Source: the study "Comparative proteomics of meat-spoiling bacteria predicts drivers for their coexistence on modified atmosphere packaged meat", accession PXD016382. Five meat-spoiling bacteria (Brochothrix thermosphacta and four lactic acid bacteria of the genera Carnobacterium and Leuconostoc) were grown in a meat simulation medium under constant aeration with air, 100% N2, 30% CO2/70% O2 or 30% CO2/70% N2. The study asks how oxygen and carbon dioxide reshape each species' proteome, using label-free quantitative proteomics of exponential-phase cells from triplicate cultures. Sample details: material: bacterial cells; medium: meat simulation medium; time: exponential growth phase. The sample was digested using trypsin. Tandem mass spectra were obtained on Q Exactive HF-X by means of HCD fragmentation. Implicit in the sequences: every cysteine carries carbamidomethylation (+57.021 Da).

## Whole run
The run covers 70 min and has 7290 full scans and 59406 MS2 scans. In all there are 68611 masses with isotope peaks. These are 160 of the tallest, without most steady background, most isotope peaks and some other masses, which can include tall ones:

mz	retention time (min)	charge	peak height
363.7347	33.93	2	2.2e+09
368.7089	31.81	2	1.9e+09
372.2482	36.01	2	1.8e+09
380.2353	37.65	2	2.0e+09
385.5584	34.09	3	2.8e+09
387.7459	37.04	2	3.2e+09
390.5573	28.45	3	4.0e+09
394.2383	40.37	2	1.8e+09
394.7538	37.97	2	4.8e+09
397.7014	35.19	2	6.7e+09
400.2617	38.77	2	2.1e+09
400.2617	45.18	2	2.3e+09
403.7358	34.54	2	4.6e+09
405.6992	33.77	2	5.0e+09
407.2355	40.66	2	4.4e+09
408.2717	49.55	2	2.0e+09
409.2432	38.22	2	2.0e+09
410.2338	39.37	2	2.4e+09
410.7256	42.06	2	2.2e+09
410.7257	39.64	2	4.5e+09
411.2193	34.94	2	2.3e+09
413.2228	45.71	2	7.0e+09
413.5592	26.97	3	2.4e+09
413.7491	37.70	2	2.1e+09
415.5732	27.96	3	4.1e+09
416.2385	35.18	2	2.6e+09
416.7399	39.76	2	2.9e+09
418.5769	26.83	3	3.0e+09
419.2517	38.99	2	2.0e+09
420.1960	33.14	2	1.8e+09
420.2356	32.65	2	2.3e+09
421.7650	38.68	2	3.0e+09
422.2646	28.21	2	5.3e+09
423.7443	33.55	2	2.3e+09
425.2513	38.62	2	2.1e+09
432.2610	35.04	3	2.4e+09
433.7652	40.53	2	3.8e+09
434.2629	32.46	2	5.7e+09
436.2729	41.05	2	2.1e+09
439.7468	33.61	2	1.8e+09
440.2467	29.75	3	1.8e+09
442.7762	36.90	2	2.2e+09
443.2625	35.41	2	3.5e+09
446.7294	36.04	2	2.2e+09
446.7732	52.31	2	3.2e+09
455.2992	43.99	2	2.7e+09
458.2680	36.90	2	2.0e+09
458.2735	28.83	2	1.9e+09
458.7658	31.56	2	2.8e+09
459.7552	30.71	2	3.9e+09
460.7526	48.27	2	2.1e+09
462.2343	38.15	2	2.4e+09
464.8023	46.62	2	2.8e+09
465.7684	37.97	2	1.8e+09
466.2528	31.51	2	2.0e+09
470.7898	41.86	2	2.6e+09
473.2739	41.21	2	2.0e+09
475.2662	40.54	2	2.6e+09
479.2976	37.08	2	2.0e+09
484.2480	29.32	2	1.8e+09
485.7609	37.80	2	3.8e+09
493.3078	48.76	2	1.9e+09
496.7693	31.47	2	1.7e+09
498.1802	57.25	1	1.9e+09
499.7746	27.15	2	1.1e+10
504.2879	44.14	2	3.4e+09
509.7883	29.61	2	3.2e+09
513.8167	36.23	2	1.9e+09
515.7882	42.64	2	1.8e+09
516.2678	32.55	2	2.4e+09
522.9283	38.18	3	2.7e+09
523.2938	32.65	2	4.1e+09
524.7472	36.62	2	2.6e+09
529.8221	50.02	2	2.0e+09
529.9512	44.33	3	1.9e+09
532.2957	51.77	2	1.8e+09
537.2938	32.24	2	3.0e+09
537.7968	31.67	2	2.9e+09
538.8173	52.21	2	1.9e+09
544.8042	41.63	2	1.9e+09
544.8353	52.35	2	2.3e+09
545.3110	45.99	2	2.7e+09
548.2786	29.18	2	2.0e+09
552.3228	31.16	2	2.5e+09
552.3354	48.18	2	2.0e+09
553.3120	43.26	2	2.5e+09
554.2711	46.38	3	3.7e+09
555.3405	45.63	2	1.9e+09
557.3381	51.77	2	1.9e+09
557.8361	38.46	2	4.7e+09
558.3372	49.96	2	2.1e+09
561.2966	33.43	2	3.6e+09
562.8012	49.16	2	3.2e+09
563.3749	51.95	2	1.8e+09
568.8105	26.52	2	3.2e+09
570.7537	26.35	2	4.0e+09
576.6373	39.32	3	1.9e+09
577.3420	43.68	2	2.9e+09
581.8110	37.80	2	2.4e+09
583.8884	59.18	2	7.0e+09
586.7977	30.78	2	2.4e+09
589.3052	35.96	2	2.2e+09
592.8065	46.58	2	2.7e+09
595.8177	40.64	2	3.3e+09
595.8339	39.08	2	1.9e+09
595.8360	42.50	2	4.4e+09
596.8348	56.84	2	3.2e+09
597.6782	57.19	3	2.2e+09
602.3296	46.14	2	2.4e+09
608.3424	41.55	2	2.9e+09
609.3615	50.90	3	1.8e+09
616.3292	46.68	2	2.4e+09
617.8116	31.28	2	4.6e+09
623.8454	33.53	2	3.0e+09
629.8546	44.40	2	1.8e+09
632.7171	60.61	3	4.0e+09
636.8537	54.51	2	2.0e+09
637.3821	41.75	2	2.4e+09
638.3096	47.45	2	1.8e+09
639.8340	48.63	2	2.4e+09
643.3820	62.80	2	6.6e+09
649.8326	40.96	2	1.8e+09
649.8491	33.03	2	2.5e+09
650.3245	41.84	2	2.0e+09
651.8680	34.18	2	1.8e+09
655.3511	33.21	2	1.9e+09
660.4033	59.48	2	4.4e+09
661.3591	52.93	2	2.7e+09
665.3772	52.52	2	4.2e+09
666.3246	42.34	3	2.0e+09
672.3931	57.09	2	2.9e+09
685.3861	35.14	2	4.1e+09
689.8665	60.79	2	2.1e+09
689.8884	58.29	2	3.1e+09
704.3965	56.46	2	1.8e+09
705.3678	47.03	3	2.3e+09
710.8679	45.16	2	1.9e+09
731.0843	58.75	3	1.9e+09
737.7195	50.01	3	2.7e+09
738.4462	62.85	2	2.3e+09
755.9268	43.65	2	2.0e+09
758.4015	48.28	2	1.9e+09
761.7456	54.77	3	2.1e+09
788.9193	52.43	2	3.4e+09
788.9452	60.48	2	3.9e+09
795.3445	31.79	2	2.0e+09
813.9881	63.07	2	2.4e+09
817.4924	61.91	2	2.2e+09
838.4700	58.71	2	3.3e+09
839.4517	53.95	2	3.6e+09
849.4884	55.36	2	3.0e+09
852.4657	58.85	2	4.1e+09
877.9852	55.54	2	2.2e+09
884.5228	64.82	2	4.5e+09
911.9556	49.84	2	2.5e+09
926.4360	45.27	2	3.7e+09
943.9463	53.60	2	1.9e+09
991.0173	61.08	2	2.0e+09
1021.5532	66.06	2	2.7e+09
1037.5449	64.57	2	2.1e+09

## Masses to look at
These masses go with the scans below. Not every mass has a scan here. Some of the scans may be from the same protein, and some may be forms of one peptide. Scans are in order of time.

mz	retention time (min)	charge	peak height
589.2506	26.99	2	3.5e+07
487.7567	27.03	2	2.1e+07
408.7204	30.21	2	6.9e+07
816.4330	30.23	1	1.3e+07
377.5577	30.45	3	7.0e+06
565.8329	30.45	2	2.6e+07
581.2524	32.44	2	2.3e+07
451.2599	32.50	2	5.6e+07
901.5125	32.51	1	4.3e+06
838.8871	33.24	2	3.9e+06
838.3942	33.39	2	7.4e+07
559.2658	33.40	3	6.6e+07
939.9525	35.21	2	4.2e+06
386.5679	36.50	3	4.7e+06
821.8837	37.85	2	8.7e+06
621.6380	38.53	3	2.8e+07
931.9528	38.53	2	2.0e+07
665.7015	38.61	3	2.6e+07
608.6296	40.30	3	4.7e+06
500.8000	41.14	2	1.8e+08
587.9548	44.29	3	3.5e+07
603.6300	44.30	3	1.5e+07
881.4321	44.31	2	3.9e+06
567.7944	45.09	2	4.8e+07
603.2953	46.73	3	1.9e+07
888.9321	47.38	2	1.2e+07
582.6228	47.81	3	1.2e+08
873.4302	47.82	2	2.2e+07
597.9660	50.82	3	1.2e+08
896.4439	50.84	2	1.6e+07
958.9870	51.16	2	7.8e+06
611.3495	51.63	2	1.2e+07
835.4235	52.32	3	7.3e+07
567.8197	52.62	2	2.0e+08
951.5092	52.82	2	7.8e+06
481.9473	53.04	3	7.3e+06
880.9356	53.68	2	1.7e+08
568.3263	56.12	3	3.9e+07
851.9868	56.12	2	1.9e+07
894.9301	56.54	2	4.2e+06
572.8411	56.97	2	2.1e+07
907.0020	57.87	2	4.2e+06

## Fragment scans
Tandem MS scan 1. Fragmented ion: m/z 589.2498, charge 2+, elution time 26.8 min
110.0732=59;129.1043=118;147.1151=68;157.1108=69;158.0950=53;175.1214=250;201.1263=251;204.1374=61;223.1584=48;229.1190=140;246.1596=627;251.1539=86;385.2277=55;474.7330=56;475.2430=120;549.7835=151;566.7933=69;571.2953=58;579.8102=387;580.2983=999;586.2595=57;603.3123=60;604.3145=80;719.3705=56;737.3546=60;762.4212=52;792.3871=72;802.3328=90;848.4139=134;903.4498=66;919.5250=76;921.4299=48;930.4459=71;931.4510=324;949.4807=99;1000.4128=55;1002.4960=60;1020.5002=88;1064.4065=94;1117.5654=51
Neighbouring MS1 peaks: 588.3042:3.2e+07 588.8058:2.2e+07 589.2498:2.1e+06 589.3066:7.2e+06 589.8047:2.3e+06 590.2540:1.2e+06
Putative IDs:
  IDM[Oxidation]SEYM[Oxidation]EK (prob. 90%)
From: Chaperone protein ClpB (clpB, A0A1D2LWE4)
Matched peaks: a2 = 201.1263, b2 = 229.1190, y1-H2O = 129.1043, y8 = 1064.4065, y6 = 802.3328, y1 = 147.1151, y4 = 586.2595

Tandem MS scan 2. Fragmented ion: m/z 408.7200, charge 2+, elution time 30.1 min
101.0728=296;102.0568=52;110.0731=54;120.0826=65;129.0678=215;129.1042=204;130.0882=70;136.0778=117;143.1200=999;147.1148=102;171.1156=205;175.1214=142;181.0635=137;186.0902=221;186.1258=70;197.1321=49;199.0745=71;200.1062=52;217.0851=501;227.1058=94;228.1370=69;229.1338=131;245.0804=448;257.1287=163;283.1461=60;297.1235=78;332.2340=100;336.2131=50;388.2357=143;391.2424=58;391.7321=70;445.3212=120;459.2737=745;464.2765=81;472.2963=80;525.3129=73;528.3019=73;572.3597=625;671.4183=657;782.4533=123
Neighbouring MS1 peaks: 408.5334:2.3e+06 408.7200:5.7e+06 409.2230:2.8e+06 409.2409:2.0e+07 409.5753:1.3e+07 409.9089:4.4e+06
Putative IDs:
  DEIANVR (prob. 95%)
From: Chaperone protein ClpB (clpB, A0A1D2LWE4)
Matched peaks: y4 = 459.2737, y5 = 572.3597, a2 = 217.0851, b2 = 245.0804, y3 = 388.2357, y1 = 175.1214, immonium E = 102.0568
Probably co-isolated: GLGAGAQPEIGKK, 3+, precursor 409.24. Ions: y1 = 147.1148, b2 = 171.1156, b3 = 228.1370, y3 = 332.2340, y4 = 445.3212, y6 = 671.4183

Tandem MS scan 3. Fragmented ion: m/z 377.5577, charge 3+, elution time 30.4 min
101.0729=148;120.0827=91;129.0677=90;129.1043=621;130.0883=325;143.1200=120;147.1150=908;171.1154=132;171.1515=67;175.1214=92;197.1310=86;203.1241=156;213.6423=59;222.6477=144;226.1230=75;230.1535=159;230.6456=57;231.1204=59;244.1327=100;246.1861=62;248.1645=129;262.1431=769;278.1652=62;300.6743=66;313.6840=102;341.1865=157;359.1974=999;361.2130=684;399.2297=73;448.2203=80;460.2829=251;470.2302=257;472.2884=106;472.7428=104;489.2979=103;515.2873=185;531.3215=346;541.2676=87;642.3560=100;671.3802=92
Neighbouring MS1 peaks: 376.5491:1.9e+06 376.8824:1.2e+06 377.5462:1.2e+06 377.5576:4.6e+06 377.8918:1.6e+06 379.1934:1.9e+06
Putative IDs:
  TKELQAVVDK (prob. 99%)
From: Chaperone protein ClpB (clpB, A0A1D2LWE4)
Matched peaks: b3 = 359.1974, y1 = 147.1150, y2 = 262.1431, y3 = 361.2130, y1-H2O = 129.1043, y5 = 531.3215, y1-NH3 = 130.0883, y4 = 460.2829, b2 = 230.1535, b3-H2O = 341.1865, immonium Q = 101.0729, int. AV = 171.1154, int. AV-CO = 143.1200, y2-H2O = 244.1327, y6-NH3 = 642.3560, b6 = 671.3802, b5++ = 300.6743, y4++ = 230.6456

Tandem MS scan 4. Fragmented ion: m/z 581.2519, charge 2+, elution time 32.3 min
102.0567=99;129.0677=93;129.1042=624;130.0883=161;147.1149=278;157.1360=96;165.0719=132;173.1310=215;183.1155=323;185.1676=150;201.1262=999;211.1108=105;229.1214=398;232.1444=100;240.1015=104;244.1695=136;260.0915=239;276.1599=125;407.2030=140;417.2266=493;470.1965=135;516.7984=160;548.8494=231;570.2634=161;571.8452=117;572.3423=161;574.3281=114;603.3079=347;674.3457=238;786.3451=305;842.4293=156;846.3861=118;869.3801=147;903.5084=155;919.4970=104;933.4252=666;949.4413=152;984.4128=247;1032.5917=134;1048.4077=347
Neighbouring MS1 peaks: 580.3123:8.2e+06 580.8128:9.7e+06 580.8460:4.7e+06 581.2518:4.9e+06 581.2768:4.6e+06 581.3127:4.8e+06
Compared with scan 1, this peptide measures about 16.00 Da lighter. Recurring here: that scan's b2 and y1. Shifted by that mass: scan 1's y4 to 570.2634, y6 to 786.3451, y8 to 1048.4077.
Putative IDs:
  IDM[Oxidation]SEYMEK (prob. 99%)
From: Chaperone protein ClpB (clpB, A0A1D2LWE4)
Matched peaks: a2 = 201.1262, y1-H2O = 129.1042, b2 = 229.1214, y8 = 1048.4077, y6 = 786.3451, y1 = 147.1149, y8-CH4SO = 984.4128, y1-NH3 = 130.0883, y4 = 570.2634, y7-CH4SO = 869.3801, y3 = 407.2030, y2 = 276.1599, b2-H2O = 211.1108, immonium E = 102.0567
Probably co-isolated: EVSGDAWGQGR, 2+, precursor 581.28. Ions: y2 = 232.1444, y4 = 417.2266, y5 = 603.3079, y6 = 674.3457, y9 = 933.4252

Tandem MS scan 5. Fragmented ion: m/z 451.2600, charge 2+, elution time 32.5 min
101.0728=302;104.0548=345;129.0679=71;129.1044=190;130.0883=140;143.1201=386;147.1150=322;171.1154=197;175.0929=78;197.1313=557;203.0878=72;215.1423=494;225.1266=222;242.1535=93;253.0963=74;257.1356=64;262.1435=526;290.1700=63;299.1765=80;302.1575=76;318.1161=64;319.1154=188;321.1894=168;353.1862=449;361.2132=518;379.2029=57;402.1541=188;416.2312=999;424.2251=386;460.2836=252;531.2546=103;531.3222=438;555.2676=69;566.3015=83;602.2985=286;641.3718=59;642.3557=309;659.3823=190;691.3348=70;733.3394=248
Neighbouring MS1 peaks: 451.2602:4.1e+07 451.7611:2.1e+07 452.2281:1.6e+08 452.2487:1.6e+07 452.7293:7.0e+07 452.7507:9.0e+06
Compared with scan 3, this peptide measures about 229.15 Da lighter. The peaks in common include that scan's y1, y2, y3, y4 and y5.
Putative IDs:
  ELQAVVDK (prob. 99%)
From: Chaperone protein ClpB (clpB, A0A1D2LWE4)
Matched peaks: y2 = 262.1435, y3 = 361.2132, a2 = 215.1423, b3-H2O = 353.1862, y5 = 531.3222, b4-H2O = 424.2251, int. AV-CO = 143.1201, y1 = 147.1150, y6-NH3 = 642.3557, immonium Q = 101.0728, y4 = 460.2836, b2-H2O = 225.1266, int. AV = 171.1154, y6 = 659.3823, y1-H2O = 129.1044, y6-H2O++ = 321.1894, y1-NH3 = 130.0883, int. LQ = 242.1535, int. QAV = 299.1765, y6-H2O = 641.3718

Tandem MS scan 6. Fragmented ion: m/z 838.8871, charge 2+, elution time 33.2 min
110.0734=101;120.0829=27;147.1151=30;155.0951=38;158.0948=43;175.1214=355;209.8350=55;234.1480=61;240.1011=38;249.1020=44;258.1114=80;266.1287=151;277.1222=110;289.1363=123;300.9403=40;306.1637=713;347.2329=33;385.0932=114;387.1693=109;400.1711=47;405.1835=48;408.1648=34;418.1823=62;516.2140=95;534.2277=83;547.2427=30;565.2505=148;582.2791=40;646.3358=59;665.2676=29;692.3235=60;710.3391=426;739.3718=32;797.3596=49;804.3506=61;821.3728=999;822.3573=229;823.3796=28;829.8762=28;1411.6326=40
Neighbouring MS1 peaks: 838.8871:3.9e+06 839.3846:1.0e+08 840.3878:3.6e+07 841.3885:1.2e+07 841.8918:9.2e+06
Putative IDs:
  HQLEDAEN[Deamidated]NYDLSK (prob. 75%)
From: Chaperone protein ClpB (clpB, A0A1D2LWE4), if the peptide is right
Matched peaks: b2 = 266.1287, immonium H = 110.0734, y2 = 234.1480, b2-NH3 = 249.1020, y12 = 1411.6326, y3 = 347.2329, y6 = 739.3718, y1 = 147.1151, precursor-H2O++ = 829.8762

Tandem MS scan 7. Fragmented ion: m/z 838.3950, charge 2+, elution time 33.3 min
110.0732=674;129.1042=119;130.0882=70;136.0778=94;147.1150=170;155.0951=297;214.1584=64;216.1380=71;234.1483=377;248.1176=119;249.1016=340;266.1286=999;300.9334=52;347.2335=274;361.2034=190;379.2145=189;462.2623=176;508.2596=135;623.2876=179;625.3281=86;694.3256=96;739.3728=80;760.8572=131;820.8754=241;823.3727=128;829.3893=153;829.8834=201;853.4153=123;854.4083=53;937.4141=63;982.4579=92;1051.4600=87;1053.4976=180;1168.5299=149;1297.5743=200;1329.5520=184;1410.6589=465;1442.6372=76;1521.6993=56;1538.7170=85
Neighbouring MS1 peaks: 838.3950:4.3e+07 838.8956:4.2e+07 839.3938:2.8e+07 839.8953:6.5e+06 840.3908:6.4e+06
Putative IDs:
  HQLEDAENNYDLSK (prob. 99%)
From: Chaperone protein ClpB (clpB, A0A1D2LWE4)
Matched peaks: b2 = 266.1286, immonium H = 110.0732, y12 = 1410.6589, y2 = 234.1483, b2-NH3 = 249.1016, y3 = 347.2335, precursor-NH3++ = 829.8834, y11 = 1297.5743, b3-H2O = 361.2034, b3 = 379.2145, b11 = 1329.5520, y9 = 1053.4976, b5 = 623.2876, y4 = 462.2623, y1 = 147.1150, precursor-H2O++ = 829.3893, y10 = 1168.5299, b4 = 508.2596, y13-H2O++ = 760.8572, b7 = 823.3727, y7 = 853.4153, b2-H2O = 248.1176, y1-H2O = 129.1042, b6 = 694.3256, immonium Y = 136.0778, y8 = 982.4579, b9 = 1051.4600, y5 = 625.3281, y13 = 1538.7170, y6 = 739.3728, b12 = 1442.6372, y2-H2O = 216.1380, y1-NH3 = 130.0882, b8 = 937.4141, y13-NH3 = 1521.6993

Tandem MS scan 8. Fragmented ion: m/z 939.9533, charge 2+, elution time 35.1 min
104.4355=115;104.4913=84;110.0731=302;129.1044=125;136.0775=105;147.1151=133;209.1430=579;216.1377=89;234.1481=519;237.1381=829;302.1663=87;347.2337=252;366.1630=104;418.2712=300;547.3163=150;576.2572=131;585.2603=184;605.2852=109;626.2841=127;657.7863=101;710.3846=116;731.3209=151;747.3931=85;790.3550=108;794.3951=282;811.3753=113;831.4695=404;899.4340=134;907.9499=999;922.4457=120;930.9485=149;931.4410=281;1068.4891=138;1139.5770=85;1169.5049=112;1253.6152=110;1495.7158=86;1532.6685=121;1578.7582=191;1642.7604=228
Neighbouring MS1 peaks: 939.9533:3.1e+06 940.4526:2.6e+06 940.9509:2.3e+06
Putative IDs:
  HVM[Oxidation]NQNAEQTYEALSK (prob. 99%)
From: Chaperone protein ClpB (clpB, A0A1D2LWE4)
Matched peaks: precursor-CH4SO++ = 907.9499, b2 = 237.1381, a2 = 209.1430, y2 = 234.1481, immonium H = 110.0731, y4 = 418.2712, y7-NH3 = 794.3951, precursor-NH3++ = 931.4410, y3 = 347.2337, y14 = 1642.7604, y14-CH4SO = 1578.7582, b10++ = 585.2603, b12++ = 731.3209, y5 = 547.3163, precursor-H2O++ = 930.9485, y1 = 147.1151, b10-H2O++ = 576.2572, b5 = 626.2841, y1-H2O = 129.1044, b13 = 1532.6685, y6 = 710.3846, b7 = 811.3753, b10 = 1169.5049, y11 = 1253.6152, immonium Y = 136.0775, b3-H2O = 366.1630, b11-H2O++ = 657.7863, y2-H2O = 216.1377, y13 = 1495.7158, y10 = 1139.5770

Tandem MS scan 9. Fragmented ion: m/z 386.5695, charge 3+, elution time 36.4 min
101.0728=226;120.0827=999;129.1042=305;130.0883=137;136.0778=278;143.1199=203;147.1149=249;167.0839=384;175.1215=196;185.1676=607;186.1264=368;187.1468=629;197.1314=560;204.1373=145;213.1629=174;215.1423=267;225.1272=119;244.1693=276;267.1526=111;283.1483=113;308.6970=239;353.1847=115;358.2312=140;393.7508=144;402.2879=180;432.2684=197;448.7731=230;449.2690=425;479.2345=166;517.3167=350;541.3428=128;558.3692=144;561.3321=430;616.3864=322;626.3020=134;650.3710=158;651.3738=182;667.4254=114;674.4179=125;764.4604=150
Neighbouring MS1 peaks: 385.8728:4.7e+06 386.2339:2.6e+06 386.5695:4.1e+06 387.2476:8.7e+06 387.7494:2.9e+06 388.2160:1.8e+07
Putative IDs:
  ELQAVVDKVR picked at isotope +1 (prob. 99%)
From: Chaperone protein ClpB (clpB, A0A1D2LWE4)
Matched peaks: y8-NH3++ = 449.2690, y4 = 517.3167, y5 = 616.3864, a2 = 215.1423, y5++ = 308.6970, y8-H2O++ = 448.7731, immonium Q = 101.0728, y1 = 175.1215, y3 = 402.2879, y7++ = 393.7508, y6++ = 358.2312, b2-H2O = 225.1272, b3-H2O = 353.1847

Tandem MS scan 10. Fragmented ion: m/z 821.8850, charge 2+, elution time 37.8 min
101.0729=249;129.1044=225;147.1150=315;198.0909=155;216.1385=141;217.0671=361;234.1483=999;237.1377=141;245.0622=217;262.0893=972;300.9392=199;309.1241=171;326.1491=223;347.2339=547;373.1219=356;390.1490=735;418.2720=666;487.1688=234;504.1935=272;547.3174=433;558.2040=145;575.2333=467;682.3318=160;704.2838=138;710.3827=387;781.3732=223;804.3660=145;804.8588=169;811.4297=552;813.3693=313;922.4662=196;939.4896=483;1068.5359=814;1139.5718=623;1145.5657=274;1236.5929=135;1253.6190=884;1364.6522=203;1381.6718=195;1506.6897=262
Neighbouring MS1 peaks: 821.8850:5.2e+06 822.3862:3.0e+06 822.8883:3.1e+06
Against scan 8, this peptide measures about 236.14 Da lighter. Recurring here: that scan's y1, y2, y3, y4, y5, y6, y10 and y11. Moved by the same mass: scan 8's b5 to 390.1490 (b3 here), b7 to 575.2333 (b5 here).
Putative IDs:
  M[Oxidation]NQNAEQTYEALSK (prob. 99%)
From: Chaperone protein ClpB (clpB, A0A1D2LWE4)
Matched peaks: y2 = 234.1483, b2 = 262.0893, y11 = 1253.6190, y9 = 1068.5359, b3 = 390.1490, y4 = 418.2720, y10 = 1139.5718, y7 = 811.4297, y3 = 347.2339, y8 = 939.4896, b5 = 575.2333, y5 = 547.3174, y6 = 710.3827, b3-NH3 = 373.1219, y1 = 147.1150, precursor-NH3++ = 813.3693, b4 = 504.1935, immonium Q = 101.0729, b4-NH3 = 487.1688, y1-H2O = 129.1044, b3-CH4SO = 326.1491, b2-NH3 = 245.0622, y12-NH3 = 1364.6522, y8-NH3 = 922.4662, y12 = 1381.6718, y12-H2O++ = 682.3318, b2-CH4SO = 198.0909, b5-NH3 = 558.2040, y2-H2O = 216.1385, b6 = 704.2838, y11-NH3 = 1236.5929

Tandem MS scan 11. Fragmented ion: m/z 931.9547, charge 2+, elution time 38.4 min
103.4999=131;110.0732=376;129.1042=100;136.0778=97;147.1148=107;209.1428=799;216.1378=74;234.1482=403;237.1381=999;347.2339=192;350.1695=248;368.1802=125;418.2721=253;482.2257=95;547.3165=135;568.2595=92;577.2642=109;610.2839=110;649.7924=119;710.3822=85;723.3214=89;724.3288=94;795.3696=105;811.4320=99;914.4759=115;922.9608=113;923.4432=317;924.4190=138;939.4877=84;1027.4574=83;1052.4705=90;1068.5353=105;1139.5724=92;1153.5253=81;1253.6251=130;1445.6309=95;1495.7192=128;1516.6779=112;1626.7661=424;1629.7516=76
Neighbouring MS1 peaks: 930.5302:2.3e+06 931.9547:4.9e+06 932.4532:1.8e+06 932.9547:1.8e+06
Relative to scan 8, this peptide measures about 16.00 Da lighter. The peaks in common include scan 8's y2, y3, y4, y5, y6, y10, y11 and y13. Moved by the same mass, divided by the ion's charge: scan 8's b5 to 610.2839, b7 to 795.3696, b10 to 1153.5253, b10++ to 577.2642, b12++ to 723.3214.
Putative IDs:
  HVMNQNAEQTYEALSK (prob. 99%)
From: Chaperone protein ClpB (clpB, A0A1D2LWE4)
Matched peaks: b2 = 237.1381, a2 = 209.1428, y14 = 1626.7661, y2 = 234.1482, immonium H = 110.0732, precursor-NH3++ = 923.4432, y4 = 418.2721, b3-H2O = 350.1695, y3 = 347.2339, b8 = 924.4190, y5 = 547.3165, y11 = 1253.6251, y13 = 1495.7192, b3 = 368.1802, b11-H2O++ = 649.7924, b13 = 1516.6779, b5 = 610.2839, b10++ = 577.2642, y1 = 147.1148, b7 = 795.3696, y9 = 1068.5353, y1-H2O = 129.1042, y7 = 811.4320, immonium Y = 136.0778, b4 = 482.2257, b12 = 1445.6309, b6 = 724.3288, y10 = 1139.5724, b10-H2O++ = 568.2595, b9 = 1052.4705, b12++ = 723.3214, y6 = 710.3822, y8 = 939.4877, b10 = 1153.5253, b14 = 1629.7516, y2-H2O = 216.1378

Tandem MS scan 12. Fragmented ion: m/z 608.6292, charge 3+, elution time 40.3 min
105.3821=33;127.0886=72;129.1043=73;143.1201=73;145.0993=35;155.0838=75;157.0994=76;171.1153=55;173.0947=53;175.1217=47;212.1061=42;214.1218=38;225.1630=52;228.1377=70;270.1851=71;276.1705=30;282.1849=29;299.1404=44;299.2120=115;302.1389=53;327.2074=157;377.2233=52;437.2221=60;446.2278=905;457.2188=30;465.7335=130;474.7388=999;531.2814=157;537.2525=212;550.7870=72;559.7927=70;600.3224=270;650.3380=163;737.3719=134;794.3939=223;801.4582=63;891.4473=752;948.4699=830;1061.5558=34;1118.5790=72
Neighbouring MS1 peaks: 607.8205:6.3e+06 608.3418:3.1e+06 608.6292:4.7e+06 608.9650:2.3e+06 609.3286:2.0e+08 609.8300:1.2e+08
Putative IDs:
  TDGAM[Oxidation]DAGNM[Oxidation]LKPMLAR (prob. 20%)
  TDGAMDAGNM[Oxidation]LKPM[Oxidation]LAR (prob. 20%)
  TDGAM[Oxidation]DAGNMLKPM[Oxidation]LAR (prob. 15%)
These differ only in where the modification sits.
From: Chaperone protein ClpB (clpB, A0A1D2LWE4), if the peptide is right
Matched peaks (best match): y1 = 175.1217

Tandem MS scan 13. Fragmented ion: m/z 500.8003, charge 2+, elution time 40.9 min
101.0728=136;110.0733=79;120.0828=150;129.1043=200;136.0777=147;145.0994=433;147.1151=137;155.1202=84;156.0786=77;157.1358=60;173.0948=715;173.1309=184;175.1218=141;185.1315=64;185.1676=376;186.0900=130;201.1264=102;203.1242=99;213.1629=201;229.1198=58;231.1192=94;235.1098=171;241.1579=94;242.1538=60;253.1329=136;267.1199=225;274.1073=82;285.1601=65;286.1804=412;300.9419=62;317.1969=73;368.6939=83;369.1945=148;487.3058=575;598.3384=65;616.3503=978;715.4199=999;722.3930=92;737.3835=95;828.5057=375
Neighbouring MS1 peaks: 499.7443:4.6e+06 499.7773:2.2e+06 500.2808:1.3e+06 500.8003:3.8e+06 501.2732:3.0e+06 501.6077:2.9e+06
Putative IDs:
  TAIVEGLAAR (prob. 99%)
From: Chaperone protein ClpB (clpB, A0A1D2LWE4)
Matched peaks: y7 = 715.4199, y6 = 616.3503, b2 = 173.0948, y5 = 487.3058, a2 = 145.0994, b3 = 286.1804, int. IV-CO = 185.1676, y8 = 828.5057, int. IV = 213.1629, y1 = 175.1218, int. VE-CO = 201.1264, y3 = 317.1969, y6-H2O = 598.3384, int. AI = 185.1315, int. GLA = 242.1538, int. AI-CO = 157.1358, int. VE = 229.1198

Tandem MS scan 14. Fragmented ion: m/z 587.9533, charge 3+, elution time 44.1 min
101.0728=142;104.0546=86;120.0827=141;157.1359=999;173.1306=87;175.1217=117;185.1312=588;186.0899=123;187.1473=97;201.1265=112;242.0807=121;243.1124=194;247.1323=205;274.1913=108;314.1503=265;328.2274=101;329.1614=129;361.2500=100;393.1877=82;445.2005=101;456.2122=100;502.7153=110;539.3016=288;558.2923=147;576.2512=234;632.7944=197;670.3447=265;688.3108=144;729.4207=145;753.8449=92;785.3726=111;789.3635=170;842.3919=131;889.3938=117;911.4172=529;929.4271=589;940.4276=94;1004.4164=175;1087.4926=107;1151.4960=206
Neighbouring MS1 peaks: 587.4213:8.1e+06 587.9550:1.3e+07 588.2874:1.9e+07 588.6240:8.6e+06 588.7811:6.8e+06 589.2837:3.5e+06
Putative IDs:
  ALANQLFDSEDHM[Oxidation]VR (prob. 99%)
From: Chaperone protein ClpB (clpB, A0A1D2LWE4)
Matched peaks: a2 = 157.1359, b2 = 185.1312, int. ANQ = 314.1503, y9++ = 576.2512, y9 = 1151.4960, y10++ = 632.7944, int. NQ = 243.1124, y8 = 1004.4164, y13++ = 789.3635, y4 = 558.2923, y11-NH3++ = 688.3108, immonium Q = 101.0728, immonium F = 120.0827, int. AN = 186.0899, y7 = 889.3938, y1 = 175.1217, b14-H2O++ = 785.3726, y8++ = 502.7153, y2 = 274.1913, y9-CH4SO = 1087.4926, y7++ = 445.2005, y8-CH4SO = 940.4276, y12++ = 753.8449, immonium M = 104.0546

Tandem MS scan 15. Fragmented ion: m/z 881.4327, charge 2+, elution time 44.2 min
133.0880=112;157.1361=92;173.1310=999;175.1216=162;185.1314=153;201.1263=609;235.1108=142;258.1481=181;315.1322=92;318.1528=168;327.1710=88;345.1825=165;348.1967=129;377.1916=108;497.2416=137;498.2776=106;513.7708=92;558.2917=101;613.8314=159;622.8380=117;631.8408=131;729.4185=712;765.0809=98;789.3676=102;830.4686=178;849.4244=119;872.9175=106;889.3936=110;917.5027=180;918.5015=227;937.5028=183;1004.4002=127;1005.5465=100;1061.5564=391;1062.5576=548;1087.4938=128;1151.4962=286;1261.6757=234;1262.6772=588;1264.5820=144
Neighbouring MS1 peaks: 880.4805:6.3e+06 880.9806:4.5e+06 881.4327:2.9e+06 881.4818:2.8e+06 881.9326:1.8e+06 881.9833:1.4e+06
Same neutral mass as scan 14, at another charge and at about the same time. Recurring here: scan 14's b2, y1, y4, y7, y9 and y13++.
Putative IDs:
  ALANQLFDSEDHM[Oxidation]VR (prob. 90%)
From: Chaperone protein ClpB (clpB, A0A1D2LWE4)
Matched peaks: y9 = 1151.4962, y1 = 175.1216, b2 = 185.1314, y10 = 1264.5820, y9-CH4SO = 1087.4938, precursor-CH4SO++ = 849.4244, y7 = 889.3936, b5 = 498.2776, precursor-NH3++ = 872.9175, y13++ = 789.3676, y4 = 558.2917, a2 = 157.1361

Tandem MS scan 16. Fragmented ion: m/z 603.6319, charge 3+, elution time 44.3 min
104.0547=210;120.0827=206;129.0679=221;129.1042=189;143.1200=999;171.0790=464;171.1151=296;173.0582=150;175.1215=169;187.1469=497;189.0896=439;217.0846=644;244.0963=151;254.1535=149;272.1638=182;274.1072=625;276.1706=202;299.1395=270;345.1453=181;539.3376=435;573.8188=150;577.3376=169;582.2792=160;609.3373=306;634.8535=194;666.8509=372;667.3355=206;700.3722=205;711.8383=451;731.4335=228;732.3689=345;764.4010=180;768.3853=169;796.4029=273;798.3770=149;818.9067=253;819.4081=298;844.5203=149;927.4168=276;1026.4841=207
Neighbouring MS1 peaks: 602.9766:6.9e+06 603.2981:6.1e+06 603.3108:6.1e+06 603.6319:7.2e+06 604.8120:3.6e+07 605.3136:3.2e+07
Putative IDs:
  TDGAMDAGNMLKPM[Oxidation]LAR picked at isotope +1 (prob. 98%)
From: Chaperone protein ClpB (clpB, A0A1D2LWE4)
Matched peaks: b2 = 217.0846, b3 = 274.1072, a2 = 189.0896, y5-CH4SO = 539.3376, y12++ = 666.8509, y13++ = 732.3689, y11++ = 609.3373, y15++ = 796.4029, y6 = 731.4335, immonium M = 104.0547, y13-CH4SO++ = 700.3722, y12-CH4SO++ = 634.8535, b4 = 345.1453, y15-CH4SO++ = 764.4010, y11-CH4SO++ = 577.3376, y1 = 175.1215, int. DGA = 244.0963, y10++ = 573.8188, y7 = 844.5203

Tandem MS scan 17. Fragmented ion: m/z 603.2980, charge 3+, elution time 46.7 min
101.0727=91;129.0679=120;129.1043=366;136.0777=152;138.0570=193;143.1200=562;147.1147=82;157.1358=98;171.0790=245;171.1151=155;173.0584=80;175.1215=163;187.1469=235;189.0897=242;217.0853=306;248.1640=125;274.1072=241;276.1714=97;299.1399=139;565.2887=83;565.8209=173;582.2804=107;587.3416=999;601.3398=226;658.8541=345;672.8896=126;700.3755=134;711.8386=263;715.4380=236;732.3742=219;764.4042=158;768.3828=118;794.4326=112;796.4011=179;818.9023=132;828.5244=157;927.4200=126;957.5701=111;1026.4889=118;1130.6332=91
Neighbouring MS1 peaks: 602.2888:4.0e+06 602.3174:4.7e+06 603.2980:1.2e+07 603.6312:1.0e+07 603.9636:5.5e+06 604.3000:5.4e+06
Putative IDs:
  TDGAM[Oxidation]DAGNMLKPMLAR (prob. 99%)
From: Chaperone protein ClpB (clpB, A0A1D2LWE4)
Matched peaks: y5 = 587.3416, y12++ = 658.8541, b2 = 217.0853, a2 = 189.0897, b3 = 274.1072, y6 = 715.4380, y11++ = 601.3398, y13++ = 732.3742, y15++ = 796.4011, y10++ = 565.8209, y1 = 175.1215, y15-CH4SO++ = 764.4042, y7 = 828.5244, y13-CH4SO++ = 700.3755, int. GA = 129.0679, int. GA-CO = 101.0727, y10 = 1130.6332, int. DG = 173.0584

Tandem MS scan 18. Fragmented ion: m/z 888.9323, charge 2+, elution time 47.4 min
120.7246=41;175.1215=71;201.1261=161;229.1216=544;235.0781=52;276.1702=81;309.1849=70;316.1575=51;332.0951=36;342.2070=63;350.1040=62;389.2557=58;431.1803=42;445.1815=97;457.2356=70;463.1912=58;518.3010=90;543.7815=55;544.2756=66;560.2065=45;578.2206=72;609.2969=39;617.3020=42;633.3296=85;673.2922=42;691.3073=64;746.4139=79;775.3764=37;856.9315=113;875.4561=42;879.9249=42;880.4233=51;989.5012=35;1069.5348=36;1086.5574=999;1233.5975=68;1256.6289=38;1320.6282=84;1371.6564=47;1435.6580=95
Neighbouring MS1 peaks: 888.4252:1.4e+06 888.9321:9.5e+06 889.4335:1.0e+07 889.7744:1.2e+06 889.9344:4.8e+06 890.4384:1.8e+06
Putative IDs:
  VEIDSM[Oxidation]PNELDEITR (prob. 99%)
From: Chaperone protein ClpB (clpB, A0A1D2LWE4)
Matched peaks: y9 = 1086.5574, b2 = 229.1216, a2 = 201.1261, precursor-CH4SO++ = 856.9315, y12 = 1435.6580, y4 = 518.3010, y5 = 633.3296, y11 = 1320.6282, y2 = 276.1702, y6 = 746.4139, y1 = 175.1215, b4 = 457.2356, y10 = 1233.5975, b6 = 691.3073, b3 = 342.2070, int. DSM[Oxidation] = 350.1040, y3 = 389.2557, int. IDSM[Oxidation] = 463.1912, y9++ = 543.7815, int. SM[Oxidation] = 235.0781, precursor-NH3++ = 880.4233, int. IDS = 316.1575, y12-CH4SO = 1371.6564, y10++ = 617.3020, b6-H2O = 673.2922, precursor-H2O++ = 879.9249, y7 = 875.4561, y11-CH4SO = 1256.6289, int. DSM[Oxidation]-H2O = 332.0951, y9-NH3 = 1069.5348, y8 = 989.5012

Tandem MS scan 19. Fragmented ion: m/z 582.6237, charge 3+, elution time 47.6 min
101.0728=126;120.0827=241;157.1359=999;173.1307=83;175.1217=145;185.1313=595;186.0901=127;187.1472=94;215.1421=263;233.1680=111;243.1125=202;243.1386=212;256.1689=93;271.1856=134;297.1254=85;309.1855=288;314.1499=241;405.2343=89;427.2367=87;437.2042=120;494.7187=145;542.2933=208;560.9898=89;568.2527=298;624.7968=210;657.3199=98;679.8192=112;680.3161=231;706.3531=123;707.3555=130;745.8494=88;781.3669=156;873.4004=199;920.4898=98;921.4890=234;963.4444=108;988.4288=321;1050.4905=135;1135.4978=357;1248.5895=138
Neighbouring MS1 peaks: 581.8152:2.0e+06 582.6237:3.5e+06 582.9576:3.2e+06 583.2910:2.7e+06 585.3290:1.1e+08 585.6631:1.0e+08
Relative to scan 14, this peptide measures about 15.99 Da lighter. Shared peaks include that scan's b2 and y1. Moved by the same mass, divided by the ion's charge: scan 14's y4 to 542.2933, y7 to 873.4004, y7++ to 437.2042, y8 to 988.4288, y8++ to 494.7187.
Putative IDs:
  ALANQLFDSEDHMVR (prob. 99%)
From: Chaperone protein ClpB (clpB, A0A1D2LWE4)
Matched peaks: a2 = 157.1359, b2 = 185.1313, y9 = 1135.4978, y8 = 988.4288, y9++ = 568.2527, immonium F = 120.0827, int. ANQ = 314.1499, y11-NH3++ = 680.3161, y10++ = 624.7968, y4 = 542.2933, int. NQ = 243.1125, y7 = 873.4004, y13++ = 781.3669, y1 = 175.1217, y8++ = 494.7187, y10 = 1248.5895, int. AN = 186.0901, immonium Q = 101.0728, y7++ = 437.2042, y11-H2O++ = 679.8192, y5 = 657.3199, b3 = 256.1689, y3 = 405.2343, y12++ = 745.8494, int. LANQ = 427.2367

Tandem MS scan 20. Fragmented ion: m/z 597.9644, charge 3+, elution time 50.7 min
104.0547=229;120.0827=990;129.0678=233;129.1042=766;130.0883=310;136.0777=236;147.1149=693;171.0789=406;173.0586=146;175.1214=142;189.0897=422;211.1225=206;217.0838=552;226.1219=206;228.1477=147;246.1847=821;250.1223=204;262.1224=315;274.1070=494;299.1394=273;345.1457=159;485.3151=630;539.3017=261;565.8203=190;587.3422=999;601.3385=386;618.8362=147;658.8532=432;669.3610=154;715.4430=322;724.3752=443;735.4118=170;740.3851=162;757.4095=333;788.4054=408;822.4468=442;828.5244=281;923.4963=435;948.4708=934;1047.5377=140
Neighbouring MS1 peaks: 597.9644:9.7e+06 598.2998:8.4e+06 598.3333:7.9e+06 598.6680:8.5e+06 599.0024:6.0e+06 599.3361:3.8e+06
Relative to scan 17, the neutral mass is about 16.00 Da lighter. Recurring here: that scan's b3, y1, y5, y6, y7, y10++, y11++ and y12++. Shifted by that mass, divided by the ion's charge: that scan's y13++ to 724.3752, y15++ to 788.4054.
Putative IDs:
  TDGAMDAGNMLKPMLAR (prob. 99%)
From: Chaperone protein ClpB (clpB, A0A1D2LWE4)
Matched peaks: y5 = 587.3422, b2 = 217.0838, b3 = 274.1070, y13++ = 724.3752, y12++ = 658.8532, a2 = 189.0897, y15++ = 788.4054, y11++ = 601.3385, y6 = 715.4430, y7 = 828.5244, immonium M = 104.0547, y10++ = 565.8203, b4 = 345.1457, y2-H2O = 228.1477, y1 = 175.1214

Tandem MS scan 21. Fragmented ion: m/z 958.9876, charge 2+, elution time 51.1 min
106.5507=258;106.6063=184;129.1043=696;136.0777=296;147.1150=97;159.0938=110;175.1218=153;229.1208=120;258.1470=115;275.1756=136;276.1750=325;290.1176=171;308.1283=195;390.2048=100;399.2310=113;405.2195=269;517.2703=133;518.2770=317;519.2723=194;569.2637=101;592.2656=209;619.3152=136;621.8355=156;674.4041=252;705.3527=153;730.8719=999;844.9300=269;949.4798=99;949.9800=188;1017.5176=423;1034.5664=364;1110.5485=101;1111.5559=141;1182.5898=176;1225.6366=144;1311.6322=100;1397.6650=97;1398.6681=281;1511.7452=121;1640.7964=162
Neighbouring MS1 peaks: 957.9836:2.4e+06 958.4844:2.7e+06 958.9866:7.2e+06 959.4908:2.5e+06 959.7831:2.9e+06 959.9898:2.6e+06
Putative IDs:
  VEIDSMPNELDEITRR (prob. 90%)
From: Chaperone protein ClpB (clpB, A0A1D2LWE4)
Matched peaks: y12++ = 730.8719, y14++ = 844.9300, y5 = 674.4041, precursor-H2O++ = 949.9800, y10++ = 621.8355, y1 = 175.1218, y10-NH3 = 1225.6366, b2 = 229.1208, int. PNELD = 569.2637

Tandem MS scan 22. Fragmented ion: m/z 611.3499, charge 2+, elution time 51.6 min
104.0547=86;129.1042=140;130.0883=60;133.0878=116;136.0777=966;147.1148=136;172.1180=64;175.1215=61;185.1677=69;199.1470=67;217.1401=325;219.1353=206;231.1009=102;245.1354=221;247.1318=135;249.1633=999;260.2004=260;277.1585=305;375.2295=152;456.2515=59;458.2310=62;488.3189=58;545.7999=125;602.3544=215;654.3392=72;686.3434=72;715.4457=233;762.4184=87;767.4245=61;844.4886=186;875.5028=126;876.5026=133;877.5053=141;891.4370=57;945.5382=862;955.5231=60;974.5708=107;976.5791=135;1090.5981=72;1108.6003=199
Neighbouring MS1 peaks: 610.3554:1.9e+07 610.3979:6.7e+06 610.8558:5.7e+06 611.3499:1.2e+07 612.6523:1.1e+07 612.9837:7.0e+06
Putative IDs:
  IYTELNIDLK (prob. 99%)
From: Chaperone protein ClpB (clpB, A0A1D2LWE4)
Matched peaks: a2 = 249.1633, immonium Y = 136.0777, y8 = 945.5382, b2 = 277.1585, y2 = 260.2004, y6 = 715.4457, y5 = 602.3544, y9 = 1108.6003, y7 = 844.4886, y3 = 375.2295, y1-H2O = 129.1042, y1 = 147.1148, y9-H2O++ = 545.7999, int. TE = 231.1009, y9-H2O = 1090.5981, int. TELN = 458.2310, y1-NH3 = 130.0883, int. LNID = 456.2515, y4 = 488.3189

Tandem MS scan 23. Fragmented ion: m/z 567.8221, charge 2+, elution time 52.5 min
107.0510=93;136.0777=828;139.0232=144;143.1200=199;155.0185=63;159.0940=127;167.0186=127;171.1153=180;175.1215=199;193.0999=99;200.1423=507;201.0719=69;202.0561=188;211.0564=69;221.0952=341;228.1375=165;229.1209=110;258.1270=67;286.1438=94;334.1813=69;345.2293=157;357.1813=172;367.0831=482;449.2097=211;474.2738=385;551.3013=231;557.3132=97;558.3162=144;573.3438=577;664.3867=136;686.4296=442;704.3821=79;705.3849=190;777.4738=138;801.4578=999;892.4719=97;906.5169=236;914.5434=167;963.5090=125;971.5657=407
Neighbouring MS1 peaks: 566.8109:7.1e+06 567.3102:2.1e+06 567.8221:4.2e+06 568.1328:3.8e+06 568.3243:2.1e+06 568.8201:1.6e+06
Putative IDs:
  YGIDLVEAVR (prob. 99%)
From: Chaperone protein ClpB (clpB, A0A1D2LWE4)
Matched peaks: y7 = 801.4578, immonium Y = 136.0777, y5 = 573.3438, y6 = 686.4296, y9 = 971.5657, y4 = 474.2738, b2 = 221.0952, b4 = 449.2097, y1 = 175.1215, int. GI-CO = 143.1200, int. GI = 171.1153, y8 = 914.5434, y3 = 345.2293, int. ID = 229.1209, a2 = 193.0999, int. GID = 286.1438, b3 = 334.1813

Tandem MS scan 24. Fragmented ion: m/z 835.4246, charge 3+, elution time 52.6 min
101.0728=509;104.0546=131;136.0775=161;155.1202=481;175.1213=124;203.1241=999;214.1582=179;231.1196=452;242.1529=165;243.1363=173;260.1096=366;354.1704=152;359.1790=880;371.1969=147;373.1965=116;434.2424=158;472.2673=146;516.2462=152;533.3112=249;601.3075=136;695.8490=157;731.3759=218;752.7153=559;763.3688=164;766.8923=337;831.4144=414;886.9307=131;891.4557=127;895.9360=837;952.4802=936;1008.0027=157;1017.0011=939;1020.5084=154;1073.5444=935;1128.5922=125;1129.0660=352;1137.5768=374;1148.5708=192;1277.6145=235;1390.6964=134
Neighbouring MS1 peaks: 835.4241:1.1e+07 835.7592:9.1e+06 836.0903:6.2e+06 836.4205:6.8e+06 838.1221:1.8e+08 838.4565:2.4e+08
Putative IDs:
  VMQLEIEEAALEQEKDDVSATR (prob. 99%)
From: Chaperone protein ClpB (clpB, A0A1D2LWE4)
Matched peaks: a2 = 203.1241, y18++ = 1017.0011, y17++ = 952.4802, y19++ = 1073.5444, b3 = 359.1790, y16++ = 895.9360, immonium Q = 101.0728, b2 = 231.1196, y15++ = 831.4144, y20++ = 1137.5768, int. MQ = 260.1096, y20-NH3++ = 1129.0660, y14++ = 766.8923, y5 = 533.3112, y11 = 1277.6145, y13++ = 731.3759, y10 = 1148.5708, int. QL-CO = 214.1582, int. LE = 243.1363, int. QL = 242.1529, y7 = 763.3688, y4 = 434.2424, y12++ = 695.8490, y18-H2O++ = 1008.0027, y9 = 1020.5084, int. QLE = 371.1969, b4 = 472.2673, b5 = 601.3075, y12 = 1390.6964, y16-H2O++ = 886.9307, immonium M = 104.0546, y1 = 175.1213, int. MQL = 373.1965

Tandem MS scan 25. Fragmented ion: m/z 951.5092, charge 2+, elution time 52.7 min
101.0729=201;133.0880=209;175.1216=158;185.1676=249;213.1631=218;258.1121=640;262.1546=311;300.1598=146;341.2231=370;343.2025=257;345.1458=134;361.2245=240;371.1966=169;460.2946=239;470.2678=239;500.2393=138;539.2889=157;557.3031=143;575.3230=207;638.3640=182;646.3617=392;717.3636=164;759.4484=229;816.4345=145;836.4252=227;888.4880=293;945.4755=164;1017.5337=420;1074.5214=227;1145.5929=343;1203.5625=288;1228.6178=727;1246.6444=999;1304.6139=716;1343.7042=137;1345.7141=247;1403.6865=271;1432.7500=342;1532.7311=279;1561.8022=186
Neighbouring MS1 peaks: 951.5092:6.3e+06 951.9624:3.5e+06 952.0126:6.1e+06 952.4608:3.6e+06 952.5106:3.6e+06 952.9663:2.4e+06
Putative IDs:
  LVQESVTQEEIADVVSR (prob. 99%)
From: Chaperone protein ClpB (clpB, A0A1D2LWE4)
Matched peaks: y11 = 1246.6444, y9 = 1017.5337, y6 = 646.3617, b3 = 341.2231, y10 = 1145.5929, y13 = 1432.7500, y2 = 262.1546, y8 = 888.4880, a2 = 185.1676, y12 = 1345.7141, y3 = 361.2245, y4 = 460.2946, b4 = 470.2678, y7 = 759.4484, y15-H2O++ = 836.4252, b2 = 213.1631, y5 = 575.3230, immonium Q = 101.0729, y14 = 1561.8022, b6-H2O = 638.3640, y1 = 175.1216, b5-H2O = 539.2889, int. IAD = 300.1598, b5 = 557.3031, int. QES = 345.1458
Probably co-isolated: AEGIEVTEEEVNEEVAR, 2+, precursor 951.96. Ions: b3 = 258.1121, b4 = 371.1966, b5 = 500.2393, y6 = 717.3636, y7 = 816.4345, y8 = 945.4755, y9 = 1074.5214, y10 = 1203.5625, y11 = 1304.6139, y12 = 1403.6865, y13 = 1532.7311

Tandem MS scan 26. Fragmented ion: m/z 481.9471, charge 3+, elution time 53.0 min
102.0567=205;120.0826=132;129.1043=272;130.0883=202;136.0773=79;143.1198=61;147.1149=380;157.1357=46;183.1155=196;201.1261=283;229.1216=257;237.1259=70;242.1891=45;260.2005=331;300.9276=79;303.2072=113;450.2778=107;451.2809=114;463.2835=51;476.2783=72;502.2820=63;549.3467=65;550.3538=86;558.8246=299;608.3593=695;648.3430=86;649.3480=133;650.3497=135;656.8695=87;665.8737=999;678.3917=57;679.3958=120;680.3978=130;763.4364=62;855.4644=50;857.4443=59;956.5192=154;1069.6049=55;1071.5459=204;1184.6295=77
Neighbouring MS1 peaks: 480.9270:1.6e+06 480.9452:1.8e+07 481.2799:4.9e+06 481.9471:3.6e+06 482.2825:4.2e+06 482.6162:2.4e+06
Putative IDs:
  LDVLREELSELK (prob. 99%)
From: Chaperone protein ClpB (clpB, A0A1D2LWE4)
Matched peaks: y11++ = 665.8737, y10++ = 608.3593, y1 = 147.1149, y2 = 260.2005, y9++ = 558.8246, a2 = 201.1261, y1-H2O = 129.1043, b2 = 229.1216, immonium E = 102.0567, y1-NH3 = 130.0883, y11-H2O++ = 656.8695, b10 = 1184.6295, y4 = 476.2783, y8++ = 502.2820, b7 = 855.4644, y2-H2O = 242.1891

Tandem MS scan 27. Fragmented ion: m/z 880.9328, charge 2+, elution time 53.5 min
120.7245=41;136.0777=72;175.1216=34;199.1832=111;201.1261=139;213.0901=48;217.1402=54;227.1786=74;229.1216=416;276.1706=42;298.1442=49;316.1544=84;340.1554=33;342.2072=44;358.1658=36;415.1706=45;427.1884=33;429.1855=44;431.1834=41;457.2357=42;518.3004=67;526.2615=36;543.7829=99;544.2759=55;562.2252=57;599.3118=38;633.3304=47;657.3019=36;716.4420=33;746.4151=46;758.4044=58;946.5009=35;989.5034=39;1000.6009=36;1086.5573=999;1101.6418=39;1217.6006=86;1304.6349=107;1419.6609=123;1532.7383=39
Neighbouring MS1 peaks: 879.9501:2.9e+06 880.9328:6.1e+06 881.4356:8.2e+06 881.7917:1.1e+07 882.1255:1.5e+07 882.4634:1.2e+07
Compared with scan 18, this peptide measures about 16.00 Da lighter. Recurring here: scan 18's y1, y2, y4, y5, y6, y8, y9 and y9++. Shifted by that mass: that scan's y10 to 1217.6006, y11 to 1304.6349, y12 to 1419.6609.
Putative IDs:
  VEIDSMPNELDEITR (prob. 99%)
From: Chaperone protein ClpB (clpB, A0A1D2LWE4)
Matched peaks: y9 = 1086.5573, b2 = 229.1216, a2 = 201.1261, y12 = 1419.6609, y11 = 1304.6349, y9++ = 543.7829, y10 = 1217.6006, int. IDS = 316.1544, y4 = 518.3004, int. IDS-H2O = 298.1442, y5 = 633.3304, y6 = 746.4151, b3 = 342.2072, b4 = 457.2357, y2 = 276.1706, y13 = 1532.7383, y8 = 989.5034, b5-H2O = 526.2615, int. EID = 358.1658, b6-H2O = 657.3019, y1 = 175.1216, int. EID-H2O = 340.1554

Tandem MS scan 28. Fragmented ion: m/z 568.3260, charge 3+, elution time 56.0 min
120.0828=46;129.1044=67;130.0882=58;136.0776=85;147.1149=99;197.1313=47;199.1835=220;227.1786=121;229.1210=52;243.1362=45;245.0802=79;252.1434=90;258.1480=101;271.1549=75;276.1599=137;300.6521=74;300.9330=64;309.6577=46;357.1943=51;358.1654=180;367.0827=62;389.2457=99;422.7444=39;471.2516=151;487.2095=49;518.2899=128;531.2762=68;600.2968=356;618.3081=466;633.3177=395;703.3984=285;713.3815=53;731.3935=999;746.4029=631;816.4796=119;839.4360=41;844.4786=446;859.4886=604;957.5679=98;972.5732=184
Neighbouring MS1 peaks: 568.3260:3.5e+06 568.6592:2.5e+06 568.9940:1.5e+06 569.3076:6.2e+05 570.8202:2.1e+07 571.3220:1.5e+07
Putative IDs:
  RNPYSIILLDEIEK (prob. 99%)
From: Chaperone protein ClpB (clpB, A0A1D2LWE4)
Matched peaks: b6 = 731.3935, y6 = 746.4029, y7 = 859.4886, b5 = 618.3081, b7 = 844.4786, y5 = 633.3177, b5-H2O = 600.2968, a6 = 703.3984, int. II-CO = 199.1835, y8 = 972.5732, int. LDE = 358.1654, int. LLDE = 471.2516, y2 = 276.1599, y4 = 518.2899, int. II = 227.1786, a7 = 816.4796, y2-H2O = 258.1480, y1 = 147.1149, y3 = 389.2457, b8 = 957.5679, immonium Y = 136.0776, int. DE = 245.0802, b2 = 271.1549, b5-H2O++ = 300.6521, b4 = 531.2762, y1-H2O = 129.1044, y1-NH3 = 130.0882, b6-H2O = 713.3815, int. LD = 229.1210, b6-H2O++ = 357.1943, int. DEIE = 487.2095, b5++ = 309.6577, int. EI = 243.1362, b7++ = 422.7444

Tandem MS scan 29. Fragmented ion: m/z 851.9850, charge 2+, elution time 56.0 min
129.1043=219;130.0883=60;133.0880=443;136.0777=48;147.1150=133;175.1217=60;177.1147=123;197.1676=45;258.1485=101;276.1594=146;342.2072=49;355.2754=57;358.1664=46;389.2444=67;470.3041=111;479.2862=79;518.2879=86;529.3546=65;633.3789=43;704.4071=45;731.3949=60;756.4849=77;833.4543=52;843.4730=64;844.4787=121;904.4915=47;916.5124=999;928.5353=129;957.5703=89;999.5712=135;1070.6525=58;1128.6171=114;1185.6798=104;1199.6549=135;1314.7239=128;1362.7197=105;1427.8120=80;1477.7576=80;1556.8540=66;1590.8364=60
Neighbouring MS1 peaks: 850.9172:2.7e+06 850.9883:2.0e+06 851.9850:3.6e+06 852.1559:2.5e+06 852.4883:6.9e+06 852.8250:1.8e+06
Same neutral mass as scan 28, in a different charge state and at about the same time. Recurring here: that scan's b6, b7, b8, y1, y2, y3 and y4.
Putative IDs:
  RNPYSIILLDEIEK (prob. 99%)
From: Chaperone protein ClpB (clpB, A0A1D2LWE4)
Matched peaks: y1-H2O = 129.1043, y2 = 276.1594, y1 = 147.1150, b11 = 1314.7239, b7 = 844.4787, b10 = 1185.6798, y2-H2O = 258.1485, b8 = 957.5703, y4 = 518.2879, b12 = 1427.8120, b8++ = 479.2862, y3 = 389.2444, b13 = 1556.8540, precursor-NH3++ = 843.4730, b6 = 731.3949, y1-NH3 = 130.0883, b9 = 1070.6525, int. LLD = 342.2072, immonium Y = 136.0777, int. LDE = 358.1664

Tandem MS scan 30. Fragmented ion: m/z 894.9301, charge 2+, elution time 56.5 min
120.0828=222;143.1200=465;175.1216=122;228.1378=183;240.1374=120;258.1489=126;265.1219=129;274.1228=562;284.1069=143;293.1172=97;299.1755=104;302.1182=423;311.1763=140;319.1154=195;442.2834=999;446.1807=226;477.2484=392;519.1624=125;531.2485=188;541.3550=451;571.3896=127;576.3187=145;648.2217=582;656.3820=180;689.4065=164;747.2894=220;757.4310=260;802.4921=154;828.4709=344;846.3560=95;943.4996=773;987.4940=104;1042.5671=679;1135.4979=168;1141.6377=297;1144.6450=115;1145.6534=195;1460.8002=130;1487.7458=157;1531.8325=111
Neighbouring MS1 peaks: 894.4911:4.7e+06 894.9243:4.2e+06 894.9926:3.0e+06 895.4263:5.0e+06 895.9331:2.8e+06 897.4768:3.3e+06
Putative IDs: none found

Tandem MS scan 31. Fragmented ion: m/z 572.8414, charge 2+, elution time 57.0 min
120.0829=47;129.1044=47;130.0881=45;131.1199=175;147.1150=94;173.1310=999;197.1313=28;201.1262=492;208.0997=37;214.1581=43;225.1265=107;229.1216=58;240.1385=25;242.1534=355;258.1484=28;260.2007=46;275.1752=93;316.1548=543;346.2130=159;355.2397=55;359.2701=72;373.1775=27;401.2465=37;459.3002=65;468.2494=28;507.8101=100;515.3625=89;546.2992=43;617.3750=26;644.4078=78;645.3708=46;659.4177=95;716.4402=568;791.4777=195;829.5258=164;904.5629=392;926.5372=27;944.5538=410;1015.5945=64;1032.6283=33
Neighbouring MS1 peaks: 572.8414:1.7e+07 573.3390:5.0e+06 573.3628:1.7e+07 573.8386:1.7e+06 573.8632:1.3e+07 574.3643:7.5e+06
Putative IDs:
  SLDIGSLIAGAK (prob. 99%)
From: Chaperone protein ClpB (clpB, A0A1D2LWE4)
Matched peaks: a2 = 173.1310, y8 = 716.4402, b3 = 316.1548, b2 = 201.1262, y10 = 944.5538, int. IAG = 242.1534, y9 = 829.5258, y4 = 346.2130, y7 = 659.4177, y1 = 147.1150, y3 = 275.1752, y5 = 459.3002, int. LD = 229.1216, int. LIAG = 355.2397, y1-H2O = 129.1044, y1-NH3 = 130.0881, b5-H2O = 468.2494, y3-NH3 = 258.1484, int. DIGS = 373.1775, y10-H2O = 926.5372

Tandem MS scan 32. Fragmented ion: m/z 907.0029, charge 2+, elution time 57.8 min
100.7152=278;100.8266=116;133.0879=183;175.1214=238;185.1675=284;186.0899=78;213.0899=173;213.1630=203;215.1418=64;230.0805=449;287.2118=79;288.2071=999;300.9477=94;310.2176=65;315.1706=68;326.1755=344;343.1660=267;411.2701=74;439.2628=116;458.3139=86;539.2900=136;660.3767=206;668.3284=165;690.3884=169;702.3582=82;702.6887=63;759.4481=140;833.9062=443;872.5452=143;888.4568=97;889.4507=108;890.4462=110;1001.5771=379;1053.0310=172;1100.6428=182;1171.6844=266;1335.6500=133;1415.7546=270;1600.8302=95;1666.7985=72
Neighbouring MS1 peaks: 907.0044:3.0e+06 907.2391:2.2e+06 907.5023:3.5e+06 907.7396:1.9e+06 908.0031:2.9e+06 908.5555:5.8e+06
Putative IDs:
  VIGQN[Deamidated]EAVELVSDAVIR (prob. 98%)
From: Chaperone protein ClpB (clpB, A0A1D2LWE4)
Matched peaks: y2 = 288.2071, y9 = 1001.5771, a2 = 185.1675, y13 = 1415.7546, y11 = 1171.6844, y1 = 175.1214, y6 = 660.3767, b2 = 213.1630, y10 = 1100.6428, y7 = 759.4481, y15 = 1600.8302, y4 = 458.3139, int. GQ = 186.0899

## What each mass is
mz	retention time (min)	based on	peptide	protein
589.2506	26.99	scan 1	IDM[Oxidation]SEYM[Oxidation]EK	clpB
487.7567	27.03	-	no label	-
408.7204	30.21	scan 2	DEIANVR	clpB
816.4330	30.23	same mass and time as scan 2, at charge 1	DEIANVR	clpB
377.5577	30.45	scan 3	TKELQAVVDK	clpB
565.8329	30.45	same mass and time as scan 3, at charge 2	TKELQAVVDK	clpB
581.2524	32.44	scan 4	IDM[Oxidation]SEYMEK	clpB
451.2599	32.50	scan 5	ELQAVVDK	clpB
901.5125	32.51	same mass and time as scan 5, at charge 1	ELQAVVDK	clpB
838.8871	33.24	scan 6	HQLEDAEN[Deamidated]NYDLSK (uncertain)	clpB, if the peptide is right
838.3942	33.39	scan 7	HQLEDAENNYDLSK	clpB
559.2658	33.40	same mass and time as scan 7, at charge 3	HQLEDAENNYDLSK	clpB
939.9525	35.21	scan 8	HVM[Oxidation]NQNAEQTYEALSK	clpB
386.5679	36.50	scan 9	ELQAVVDKVR picked at isotope +1	clpB
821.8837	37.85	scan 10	M[Oxidation]NQNAEQTYEALSK	clpB
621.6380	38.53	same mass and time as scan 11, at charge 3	HVMNQNAEQTYEALSK	clpB
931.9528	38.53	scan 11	HVMNQNAEQTYEALSK	clpB
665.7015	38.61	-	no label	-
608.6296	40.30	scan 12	TDGAM[Oxidation]DAGNM[Oxidation]LKPMLAR (only a guess)	clpB, if the peptide is right
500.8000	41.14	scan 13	TAIVEGLAAR	clpB
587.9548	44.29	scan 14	ALANQLFDSEDHM[Oxidation]VR	clpB
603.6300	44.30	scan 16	TDGAMDAGNMLKPM[Oxidation]LAR picked at isotope +1	clpB
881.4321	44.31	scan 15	ALANQLFDSEDHM[Oxidation]VR	clpB
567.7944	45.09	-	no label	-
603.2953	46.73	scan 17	TDGAM[Oxidation]DAGNMLKPMLAR	clpB
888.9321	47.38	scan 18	VEIDSM[Oxidation]PNELDEITR	clpB
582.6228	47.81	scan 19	ALANQLFDSEDHMVR	clpB
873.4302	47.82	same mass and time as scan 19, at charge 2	ALANQLFDSEDHMVR	clpB
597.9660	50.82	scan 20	TDGAMDAGNMLKPMLAR	clpB
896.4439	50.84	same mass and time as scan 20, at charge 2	TDGAMDAGNMLKPMLAR	clpB
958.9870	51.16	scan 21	VEIDSMPNELDEITRR	clpB
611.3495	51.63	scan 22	IYTELNIDLK	clpB
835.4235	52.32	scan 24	VMQLEIEEAALEQEKDDVSATR	clpB
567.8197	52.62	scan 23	YGIDLVEAVR	clpB
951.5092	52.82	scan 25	LVQESVTQEEIADVVSR	clpB
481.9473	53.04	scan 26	LDVLREELSELK	clpB
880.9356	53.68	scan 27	VEIDSMPNELDEITR	clpB
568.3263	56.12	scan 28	RNPYSIILLDEIEK	clpB
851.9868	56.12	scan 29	RNPYSIILLDEIEK	clpB
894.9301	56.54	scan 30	no label	-
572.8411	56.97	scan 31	SLDIGSLIAGAK	clpB
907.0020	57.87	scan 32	VIGQN[Deamidated]EAVELVSDAVIR	clpB

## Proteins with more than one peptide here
- Scans 1, 2, 3, 4, 5, 7, 8, 9, 10, 11, 13, 14, 15, 16, 17, 18, 19, 20, 21, 22, 23, 24, 25, 26, 27, 28, 29, 31 and 32: 21 peptides of Chaperone protein ClpB (clpB, A0A1D2LWE4). These scans cover residues 48-57, 132-143, 147-172, 212-221, 238-249, 288-304, 402-451, 466-472, 483-496, 528-544, 572-588, 619-642 and 670-683 of its 862 residues. Scans 6 and 12 may belong here too.